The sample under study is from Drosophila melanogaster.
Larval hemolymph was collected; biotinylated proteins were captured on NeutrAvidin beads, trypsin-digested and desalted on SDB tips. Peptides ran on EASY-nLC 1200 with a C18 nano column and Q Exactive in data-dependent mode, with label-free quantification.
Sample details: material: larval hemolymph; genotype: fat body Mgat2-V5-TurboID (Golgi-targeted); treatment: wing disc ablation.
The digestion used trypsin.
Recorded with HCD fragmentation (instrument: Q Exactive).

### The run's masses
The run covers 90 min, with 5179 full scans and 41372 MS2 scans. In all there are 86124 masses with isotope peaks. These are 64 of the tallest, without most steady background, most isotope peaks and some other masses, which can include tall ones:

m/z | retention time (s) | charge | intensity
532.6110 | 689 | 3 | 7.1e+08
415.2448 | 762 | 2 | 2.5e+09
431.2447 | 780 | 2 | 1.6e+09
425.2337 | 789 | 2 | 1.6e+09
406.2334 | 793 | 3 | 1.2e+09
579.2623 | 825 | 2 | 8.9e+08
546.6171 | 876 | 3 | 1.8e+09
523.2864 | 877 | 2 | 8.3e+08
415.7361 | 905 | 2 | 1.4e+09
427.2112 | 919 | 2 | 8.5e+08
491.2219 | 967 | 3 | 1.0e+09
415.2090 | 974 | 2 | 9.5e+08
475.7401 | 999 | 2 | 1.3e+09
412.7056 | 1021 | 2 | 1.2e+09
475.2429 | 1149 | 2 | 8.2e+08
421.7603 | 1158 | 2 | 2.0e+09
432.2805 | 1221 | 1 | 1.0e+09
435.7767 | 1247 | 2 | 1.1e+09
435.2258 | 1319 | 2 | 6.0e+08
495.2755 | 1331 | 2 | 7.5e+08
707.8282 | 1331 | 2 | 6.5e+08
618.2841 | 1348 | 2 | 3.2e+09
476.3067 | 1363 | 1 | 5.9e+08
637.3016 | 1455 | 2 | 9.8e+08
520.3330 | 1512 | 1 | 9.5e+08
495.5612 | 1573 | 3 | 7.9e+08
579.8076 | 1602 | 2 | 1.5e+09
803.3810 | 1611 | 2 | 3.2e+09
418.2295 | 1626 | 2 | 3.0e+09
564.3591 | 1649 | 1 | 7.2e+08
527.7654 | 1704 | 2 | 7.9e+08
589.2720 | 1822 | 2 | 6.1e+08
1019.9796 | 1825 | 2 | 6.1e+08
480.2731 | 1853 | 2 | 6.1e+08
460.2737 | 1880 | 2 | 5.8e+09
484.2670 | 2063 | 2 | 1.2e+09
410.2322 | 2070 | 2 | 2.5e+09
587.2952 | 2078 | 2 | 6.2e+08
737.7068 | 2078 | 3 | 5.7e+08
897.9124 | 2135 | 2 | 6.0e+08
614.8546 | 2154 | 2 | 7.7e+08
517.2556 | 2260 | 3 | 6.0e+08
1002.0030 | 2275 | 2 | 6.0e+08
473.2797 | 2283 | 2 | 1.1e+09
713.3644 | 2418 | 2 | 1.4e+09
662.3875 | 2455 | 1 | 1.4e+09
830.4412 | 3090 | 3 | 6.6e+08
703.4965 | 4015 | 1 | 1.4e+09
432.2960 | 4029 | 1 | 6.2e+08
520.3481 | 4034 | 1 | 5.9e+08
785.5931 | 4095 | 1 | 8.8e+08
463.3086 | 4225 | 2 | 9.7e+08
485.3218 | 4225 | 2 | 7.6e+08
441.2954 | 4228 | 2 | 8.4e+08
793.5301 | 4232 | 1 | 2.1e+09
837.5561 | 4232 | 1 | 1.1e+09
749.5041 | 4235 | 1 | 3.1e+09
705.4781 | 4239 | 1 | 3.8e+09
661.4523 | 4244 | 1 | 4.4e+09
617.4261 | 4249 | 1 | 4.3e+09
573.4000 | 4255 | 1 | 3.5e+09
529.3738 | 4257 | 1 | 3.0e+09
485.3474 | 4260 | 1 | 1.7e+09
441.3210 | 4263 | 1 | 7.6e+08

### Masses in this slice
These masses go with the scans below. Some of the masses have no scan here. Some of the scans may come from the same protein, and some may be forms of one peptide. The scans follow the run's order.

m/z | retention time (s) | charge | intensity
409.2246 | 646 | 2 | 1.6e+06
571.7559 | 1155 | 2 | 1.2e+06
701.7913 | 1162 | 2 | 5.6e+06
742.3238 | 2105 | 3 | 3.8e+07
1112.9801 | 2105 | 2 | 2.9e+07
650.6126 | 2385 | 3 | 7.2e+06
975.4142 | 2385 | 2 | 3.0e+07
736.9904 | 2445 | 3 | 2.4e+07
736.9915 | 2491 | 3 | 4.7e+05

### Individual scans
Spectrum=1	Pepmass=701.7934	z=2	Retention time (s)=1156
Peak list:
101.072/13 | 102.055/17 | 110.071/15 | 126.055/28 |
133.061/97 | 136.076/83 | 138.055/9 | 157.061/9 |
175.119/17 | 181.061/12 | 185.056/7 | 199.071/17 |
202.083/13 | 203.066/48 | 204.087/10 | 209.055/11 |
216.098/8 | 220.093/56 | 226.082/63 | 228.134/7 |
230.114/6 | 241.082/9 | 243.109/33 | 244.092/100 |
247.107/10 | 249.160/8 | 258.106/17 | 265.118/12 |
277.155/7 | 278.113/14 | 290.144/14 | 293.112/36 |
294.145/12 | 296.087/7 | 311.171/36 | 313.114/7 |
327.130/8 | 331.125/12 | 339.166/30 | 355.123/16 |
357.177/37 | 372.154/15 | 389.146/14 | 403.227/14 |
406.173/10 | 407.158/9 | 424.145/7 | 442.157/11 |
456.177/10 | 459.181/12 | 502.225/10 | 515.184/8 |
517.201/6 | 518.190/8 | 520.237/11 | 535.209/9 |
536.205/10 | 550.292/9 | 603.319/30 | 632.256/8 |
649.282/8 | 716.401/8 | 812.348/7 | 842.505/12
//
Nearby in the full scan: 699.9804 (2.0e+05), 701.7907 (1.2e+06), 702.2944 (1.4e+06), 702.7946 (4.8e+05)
Annotated peaks: 101.072 [imm. Q], 102.055 [a1], 133.061 [y1], 136.076 [imm. Y], 202.083 [y2-H2O], 203.066 [y2-NH3], 216.098 [a2], 220.093 [y2], 226.082 [b2-H2O], 228.134 [internal NI], 230.114 [internal QE-CO], 243.109 [internal NQ], 244.092 [b2], 249.160 [internal IY-CO], 258.106 [internal QE], 265.118 [internal YE-CO], 277.155 [internal IY], 278.113 [internal YN], 293.112 [internal YE], 331.125 [y3-H2O], 339.166 [b3-H2O], 357.177 [b3], 372.154 [internal NQE], 389.146 [internal EYN-H2O], 406.173 [internal YNQ], 407.158 [internal EYN], 456.177 [internal YEY], 459.181 [y4-H2O], 502.225 [b4-H2O], 520.237 [b4], 632.256 [b5-NH3], 649.282 [b5], 812.348 [b6]
Peptide candidates:
- ENIYEYNQESN | 99%

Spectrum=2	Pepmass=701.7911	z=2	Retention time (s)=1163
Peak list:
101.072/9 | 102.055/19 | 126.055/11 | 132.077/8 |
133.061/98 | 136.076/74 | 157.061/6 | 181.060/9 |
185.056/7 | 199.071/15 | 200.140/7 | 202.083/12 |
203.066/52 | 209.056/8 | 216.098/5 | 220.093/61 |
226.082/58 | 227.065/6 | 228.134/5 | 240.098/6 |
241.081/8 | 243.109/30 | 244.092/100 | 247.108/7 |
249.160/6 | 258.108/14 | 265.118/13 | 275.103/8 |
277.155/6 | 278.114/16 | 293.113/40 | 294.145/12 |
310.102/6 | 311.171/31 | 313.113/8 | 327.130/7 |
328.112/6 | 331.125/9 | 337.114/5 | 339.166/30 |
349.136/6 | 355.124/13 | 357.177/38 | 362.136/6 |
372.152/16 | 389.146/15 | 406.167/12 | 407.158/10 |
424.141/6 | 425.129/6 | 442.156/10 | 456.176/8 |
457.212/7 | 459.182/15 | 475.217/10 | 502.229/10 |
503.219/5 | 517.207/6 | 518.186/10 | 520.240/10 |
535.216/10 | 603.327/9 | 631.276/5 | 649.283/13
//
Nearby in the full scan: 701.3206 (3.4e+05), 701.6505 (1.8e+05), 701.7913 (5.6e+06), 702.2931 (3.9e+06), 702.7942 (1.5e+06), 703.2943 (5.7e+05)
The same precursor as scan 1 and at about the same time. The peaks in common include scan 1's b2, b3, b4, b5, y1 and y2.
Annotated peaks: 101.072 [imm. Q], 102.055 [a1], 133.061 [y1], 136.076 [imm. Y], 200.140 [internal NI-CO], 202.083 [y2-H2O], 203.066 [y2-NH3], 216.098 [a2], 220.093 [y2], 226.082 [b2-H2O], 227.065 [b2-NH3], 228.134 [internal NI], 240.098 [internal QE-H2O], 243.109 [internal NQ], 244.092 [b2], 249.160 [internal IY-CO], 258.108 [internal QE], 265.118 [internal YE-CO], 275.103 [internal YE-H2O], 277.155 [internal IY], 278.114 [internal YN], 293.113 [internal YE], 331.125 [y3-H2O], 339.166 [b3-H2O], 349.136 [y3], 357.177 [b3], 372.152 [internal NQE], 389.146 [internal EYN-H2O], 407.158 [internal EYN], 456.176 [internal YEY], 459.182 [y4-H2O], 502.229 [b4-H2O], 503.219 [b4-NH3], 520.240 [b4], 535.216 [internal EYNQ], 631.276 [b5-H2O], 649.283 [b5]
Peptide candidates:
- ENIYEYNQESN | 99%

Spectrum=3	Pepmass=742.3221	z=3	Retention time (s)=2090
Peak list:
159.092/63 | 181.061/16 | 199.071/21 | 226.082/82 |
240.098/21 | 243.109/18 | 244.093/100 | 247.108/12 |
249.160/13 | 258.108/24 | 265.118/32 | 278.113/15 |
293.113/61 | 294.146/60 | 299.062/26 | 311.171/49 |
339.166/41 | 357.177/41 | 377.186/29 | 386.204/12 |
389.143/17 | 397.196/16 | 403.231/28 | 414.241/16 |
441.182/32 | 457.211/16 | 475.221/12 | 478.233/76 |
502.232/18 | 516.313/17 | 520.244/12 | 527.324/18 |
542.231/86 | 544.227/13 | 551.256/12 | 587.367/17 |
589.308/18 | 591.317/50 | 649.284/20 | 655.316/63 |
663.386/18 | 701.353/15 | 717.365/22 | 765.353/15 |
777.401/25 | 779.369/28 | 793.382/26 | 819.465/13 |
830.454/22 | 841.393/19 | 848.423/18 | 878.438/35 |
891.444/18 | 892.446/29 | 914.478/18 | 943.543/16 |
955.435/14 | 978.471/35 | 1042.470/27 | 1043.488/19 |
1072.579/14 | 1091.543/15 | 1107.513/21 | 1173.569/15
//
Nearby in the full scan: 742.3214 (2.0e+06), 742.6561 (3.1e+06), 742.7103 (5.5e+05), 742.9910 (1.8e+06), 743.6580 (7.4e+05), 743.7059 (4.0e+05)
Against scan 1, the neutral mass is about 822.37 Da heavier. Recurring here: that scan's b2, b3, b4 and b5. Moved by the same mass: scan 1's y1 to 955.435 (y7 here), y2 to 1042.470 (y8 here).
Annotated peaks: 159.092 [imm. W], 226.082 [b2-H2O], 244.093 [b2], 294.146 [y2], 339.166 [b3-H2O], 357.177 [b3], 377.186 [y3-CH4SO], 441.182 [y3], 478.233 [y4-CH4SO], 502.232 [b4-H2O], 520.244 [b4], 542.231 [y4], 591.317 [y5-CH4SO], 649.284 [b5], 655.316 [y5], 777.401 [y6-CH4SO], 841.393 [y6], 891.444 [y7-CH4SO], 955.435 [y7], 978.471 [y8-CH4SO], 1042.470 [y8], 1107.513 [y9-CH4SO]
Peptide candidates:
- ENIYEYNQESNWLTM(ox)M(ox)K | 99%

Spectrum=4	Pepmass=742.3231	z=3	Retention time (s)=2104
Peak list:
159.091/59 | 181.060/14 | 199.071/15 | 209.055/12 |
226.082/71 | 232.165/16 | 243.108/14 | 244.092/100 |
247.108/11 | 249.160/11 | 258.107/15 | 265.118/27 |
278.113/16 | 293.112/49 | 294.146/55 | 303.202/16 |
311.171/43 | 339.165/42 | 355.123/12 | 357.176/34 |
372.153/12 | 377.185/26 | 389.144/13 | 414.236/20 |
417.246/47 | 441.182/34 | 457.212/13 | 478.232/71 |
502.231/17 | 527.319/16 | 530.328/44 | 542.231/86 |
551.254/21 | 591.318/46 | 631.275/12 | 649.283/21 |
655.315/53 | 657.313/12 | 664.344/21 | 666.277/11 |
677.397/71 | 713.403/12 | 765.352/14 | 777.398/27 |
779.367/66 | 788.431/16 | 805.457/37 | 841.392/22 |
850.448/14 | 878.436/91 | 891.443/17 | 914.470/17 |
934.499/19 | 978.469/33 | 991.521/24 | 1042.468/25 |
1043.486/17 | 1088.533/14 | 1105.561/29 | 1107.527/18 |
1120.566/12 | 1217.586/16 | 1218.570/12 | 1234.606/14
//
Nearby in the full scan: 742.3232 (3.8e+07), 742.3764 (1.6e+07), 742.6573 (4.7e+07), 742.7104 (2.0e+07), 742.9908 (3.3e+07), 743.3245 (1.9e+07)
Same precursor as scan 3 and at about the same time. Shared peaks include scan 3's b3, b5, y2, y3, y4, y5, y6 and y8.
Annotated peaks: 159.091 [imm. W], 226.082 [b2-H2O], 244.092 [b2], 294.146 [y2], 339.165 [b3-H2O], 357.176 [b3], 372.153 [internal NQE], 377.185 [y3-CH4SO], 441.182 [y3], 478.232 [y4-CH4SO], 502.231 [b4-H2O], 542.231 [y4], 591.318 [y5-CH4SO], 631.275 [b5-H2O], 649.283 [b5], 655.315 [y5], 777.398 [y6-CH4SO], 841.392 [y6], 891.443 [y7-CH4SO], 978.469 [y8-CH4SO], 1042.468 [y8]
Peptide candidates:
- ENIYEYNQESNWLTM(ox)M(ox)K | 99%

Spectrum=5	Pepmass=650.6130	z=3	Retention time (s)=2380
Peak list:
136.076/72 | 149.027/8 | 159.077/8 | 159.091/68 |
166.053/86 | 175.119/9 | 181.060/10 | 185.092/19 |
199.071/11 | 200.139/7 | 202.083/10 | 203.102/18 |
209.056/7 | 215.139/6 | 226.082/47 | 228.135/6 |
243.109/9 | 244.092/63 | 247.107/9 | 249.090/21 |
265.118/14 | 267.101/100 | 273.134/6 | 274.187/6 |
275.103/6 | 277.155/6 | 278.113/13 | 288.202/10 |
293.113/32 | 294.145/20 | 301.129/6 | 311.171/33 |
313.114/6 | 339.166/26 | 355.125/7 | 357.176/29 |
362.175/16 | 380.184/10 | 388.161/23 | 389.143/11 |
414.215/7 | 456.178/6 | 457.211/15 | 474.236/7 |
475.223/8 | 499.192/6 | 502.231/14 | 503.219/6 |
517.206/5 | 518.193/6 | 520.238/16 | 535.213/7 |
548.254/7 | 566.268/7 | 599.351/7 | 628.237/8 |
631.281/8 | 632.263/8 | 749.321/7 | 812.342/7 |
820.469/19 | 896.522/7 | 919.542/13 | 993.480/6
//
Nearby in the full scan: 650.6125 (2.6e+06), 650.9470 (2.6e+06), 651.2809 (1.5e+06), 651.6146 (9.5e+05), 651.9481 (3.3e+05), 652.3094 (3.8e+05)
Relative to scan 3, this peptide measures about 275.13 Da lighter. Shared peaks include that scan's b2, b3 and b4. Shifted by that mass: that scan's y3 to 166.053 (y1 here), y4 to 267.101 (y2 here), y5 to 380.184 (y3 here), y6 to 566.268 (y4 here).
Annotated peaks: 136.076 [imm. Y], 159.091 [imm. W], 166.053 [y1], 200.139 [internal NI-CO], 202.083 [internal SN], 203.102 [y2-CH4SO], 215.139 [internal LT], 226.082 [b2-H2O], 228.135 [internal NI], 243.109 [internal NQ], 244.092 [b2], 249.090 [y2-H2O], 265.118 [internal YE-CO], 267.101 [y2], 273.134 [internal NW-CO], 275.103 [internal YE-H2O], 277.155 [internal IY], 278.113 [internal YN], 293.113 [internal YE], 301.129 [internal NW], 339.166 [b3-H2O], 357.176 [b3], 362.175 [y3-H2O], 380.184 [y3], 388.161 [internal SNW], 414.215 [internal NWL], 456.178 [internal YEY], 502.231 [b4-H2O], 517.206 [internal ESNW], 520.238 [b4], 535.213 [internal EYNQ], 548.254 [y4-H2O], 566.268 [y4], 749.321 [y6-H2O], 812.342 [b6]
Peptide candidates:
- ENIYEYNQESNWLTM(ox) | 99%

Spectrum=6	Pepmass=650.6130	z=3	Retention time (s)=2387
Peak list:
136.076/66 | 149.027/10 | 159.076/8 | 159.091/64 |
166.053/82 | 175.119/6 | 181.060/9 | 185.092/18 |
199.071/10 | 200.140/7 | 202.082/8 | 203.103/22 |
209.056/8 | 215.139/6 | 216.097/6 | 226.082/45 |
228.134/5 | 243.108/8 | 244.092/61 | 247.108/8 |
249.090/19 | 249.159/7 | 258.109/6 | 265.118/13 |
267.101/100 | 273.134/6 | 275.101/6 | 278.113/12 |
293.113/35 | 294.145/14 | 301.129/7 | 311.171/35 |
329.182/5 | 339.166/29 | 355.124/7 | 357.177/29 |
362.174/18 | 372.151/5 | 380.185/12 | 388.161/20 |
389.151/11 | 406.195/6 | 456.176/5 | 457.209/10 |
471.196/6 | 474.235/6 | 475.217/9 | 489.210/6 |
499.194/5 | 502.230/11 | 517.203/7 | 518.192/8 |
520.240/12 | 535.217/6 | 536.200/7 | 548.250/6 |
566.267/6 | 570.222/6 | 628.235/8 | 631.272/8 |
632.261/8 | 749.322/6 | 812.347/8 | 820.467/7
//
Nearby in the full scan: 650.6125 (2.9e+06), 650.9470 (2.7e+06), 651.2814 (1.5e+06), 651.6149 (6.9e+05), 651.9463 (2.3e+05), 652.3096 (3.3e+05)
Same precursor as scan 5 and at about the same time. The peaks in common include scan 5's b2, b3, b4, b6, y1, y2, y3 and y4.
Annotated peaks: 136.076 [imm. Y], 159.091 [imm. W], 166.053 [y1], 200.140 [internal NI-CO], 202.082 [internal SN], 203.103 [y2-CH4SO], 215.139 [internal LT], 216.097 [a2], 226.082 [b2-H2O], 228.134 [internal NI], 243.108 [internal NQ], 244.092 [b2], 249.090 [y2-H2O], 258.109 [internal QE], 265.118 [internal YE-CO], 267.101 [y2], 273.134 [internal NW-CO], 275.101 [internal YE-H2O], 278.113 [internal YN], 293.113 [internal YE], 301.129 [internal NW], 329.182 [a3], 339.166 [b3-H2O], 357.177 [b3], 362.174 [y3-H2O], 372.151 [internal NQE], 380.185 [y3], 388.161 [internal SNW], 406.195 [internal IYE], 456.176 [internal YEY], 502.230 [b4-H2O], 517.203 [internal ESNW], 520.240 [b4], 535.217 [internal EYNQ], 548.250 [y4-H2O], 566.267 [y4], 570.222 [internal YEYN], 631.272 [b5-H2O], 632.261 [b5-NH3], 749.322 [y6-H2O], 812.347 [b6]
Peptide candidates:
- ENIYEYNQESNWLTM(ox) | 99%

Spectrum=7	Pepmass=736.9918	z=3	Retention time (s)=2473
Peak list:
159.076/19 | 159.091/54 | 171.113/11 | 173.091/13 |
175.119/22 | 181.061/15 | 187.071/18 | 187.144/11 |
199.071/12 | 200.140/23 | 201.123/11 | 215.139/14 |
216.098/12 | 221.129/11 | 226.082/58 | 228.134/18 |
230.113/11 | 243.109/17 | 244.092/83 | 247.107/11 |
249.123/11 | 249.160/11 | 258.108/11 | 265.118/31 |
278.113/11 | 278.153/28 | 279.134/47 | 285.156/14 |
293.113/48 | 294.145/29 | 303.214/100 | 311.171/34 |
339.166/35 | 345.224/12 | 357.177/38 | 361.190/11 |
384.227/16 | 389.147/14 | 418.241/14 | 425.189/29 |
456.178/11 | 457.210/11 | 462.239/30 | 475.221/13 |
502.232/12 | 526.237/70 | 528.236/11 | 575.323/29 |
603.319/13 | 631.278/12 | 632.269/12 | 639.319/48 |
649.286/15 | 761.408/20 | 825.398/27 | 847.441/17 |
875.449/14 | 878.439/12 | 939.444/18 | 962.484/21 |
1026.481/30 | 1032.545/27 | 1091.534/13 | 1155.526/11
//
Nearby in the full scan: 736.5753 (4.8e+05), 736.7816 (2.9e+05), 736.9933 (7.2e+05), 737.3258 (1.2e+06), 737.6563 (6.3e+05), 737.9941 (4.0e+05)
Against scan 3, the neutral mass is about 15.99 Da lighter. Recurring here: that scan's b2, b3 and b5. Shifted by that mass: scan 3's y2 to 278.153, y3 to 425.189, y4 to 526.237, y5 to 639.319, y6 to 825.398.
Annotated peaks: 159.091 [imm. W], 216.098 [a2], 226.082 [b2-H2O], 244.092 [b2], 278.153 [y2], 339.166 [b3-H2O], 357.177 [b3], 361.190 [y3-CH4SO], 425.189 [y3], 456.178 [internal YEY], 462.239 [y4-CH4SO], 502.232 [b4-H2O], 526.237 [y4], 575.323 [y5-CH4SO], 631.278 [b5-H2O], 632.269 [b5-NH3], 639.319 [y5], 649.286 [b5], 761.408 [y6-CH4SO], 825.398 [y6], 875.449 [y7-CH4SO], 939.444 [y7], 962.484 [y8-CH4SO], 1026.481 [y8], 1155.526 [y9]
Peptide candidates:
- ENIYEYNQESNWLTM(ox)MK | 70%
- ENIYEYNQESNWLTMM(ox)K | 30%

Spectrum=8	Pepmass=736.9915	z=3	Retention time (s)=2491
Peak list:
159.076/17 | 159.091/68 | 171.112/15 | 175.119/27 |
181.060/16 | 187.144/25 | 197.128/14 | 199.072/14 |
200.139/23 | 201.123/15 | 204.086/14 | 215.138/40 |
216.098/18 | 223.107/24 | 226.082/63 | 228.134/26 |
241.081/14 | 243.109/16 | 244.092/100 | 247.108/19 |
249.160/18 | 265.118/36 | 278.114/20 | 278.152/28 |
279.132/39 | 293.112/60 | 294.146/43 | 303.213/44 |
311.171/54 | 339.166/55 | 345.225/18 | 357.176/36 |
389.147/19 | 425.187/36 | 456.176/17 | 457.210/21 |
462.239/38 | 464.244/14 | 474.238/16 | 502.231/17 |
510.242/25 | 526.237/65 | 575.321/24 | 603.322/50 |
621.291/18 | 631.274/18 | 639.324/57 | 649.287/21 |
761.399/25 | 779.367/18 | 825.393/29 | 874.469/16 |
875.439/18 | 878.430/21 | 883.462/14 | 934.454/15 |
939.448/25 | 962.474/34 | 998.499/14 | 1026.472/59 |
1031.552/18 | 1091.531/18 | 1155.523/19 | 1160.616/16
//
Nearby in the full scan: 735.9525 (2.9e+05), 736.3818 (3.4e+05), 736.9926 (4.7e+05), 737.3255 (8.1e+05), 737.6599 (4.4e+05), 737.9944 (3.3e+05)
Relative to scan 3, this peptide measures about 15.99 Da lighter. The peaks in common include that scan's b2, b3, b5 and y2. Moved by the same mass: that scan's y3 to 425.187, y4 to 526.237, y5 to 639.324, y6 to 825.393, y7 to 939.448.
Annotated peaks: 159.091 [imm. W], 216.098 [a2], 226.082 [b2-H2O], 244.092 [b2], 294.146 [y2], 339.166 [b3-H2O], 357.176 [b3], 425.187 [y3], 456.176 [internal YEY], 462.239 [y4-CH4SO], 502.231 [b4-H2O], 526.237 [y4], 575.321 [y5-CH4SO], 621.291 [a5], 631.274 [b5-H2O], 639.324 [y5], 649.287 [b5], 761.399 [y6-CH4SO], 825.393 [y6], 875.439 [y7-CH4SO], 939.448 [y7], 962.474 [y8-CH4SO], 1026.472 [y8], 1155.523 [y9]
Peptide candidates:
- ENIYEYNQESNWLTMM(ox)K | 55%
- ENIYEYNQESNWLTM(ox)MK | 45%

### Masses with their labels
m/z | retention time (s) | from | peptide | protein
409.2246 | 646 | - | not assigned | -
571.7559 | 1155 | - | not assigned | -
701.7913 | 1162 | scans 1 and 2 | ENIYEYNQESN | Lsp1alpha
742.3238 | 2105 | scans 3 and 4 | ENIYEYNQESNWLTM(ox)M(ox)K | Lsp1alpha
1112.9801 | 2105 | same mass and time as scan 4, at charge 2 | ENIYEYNQESNWLTM(ox)M(ox)K | Lsp1alpha
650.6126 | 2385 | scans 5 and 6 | ENIYEYNQESNWLTM(ox) | Lsp1alpha
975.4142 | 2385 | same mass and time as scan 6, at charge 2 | ENIYEYNQESNWLTM(ox) | Lsp1alpha
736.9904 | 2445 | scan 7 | ENIYEYNQESNWLTM(ox)MK (site uncertain) | Lsp1alpha
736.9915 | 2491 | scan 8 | ENIYEYNQESNWLTMM(ox)K (site uncertain) | Lsp1alpha

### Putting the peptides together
- Scans 1, 2, 3, 4, 5, 6, 7 and 8: 3 peptides of Larval serum protein 1 alpha chain (Lsp1alpha, P11995). These scans cover residues 274-290 of its 816 residues.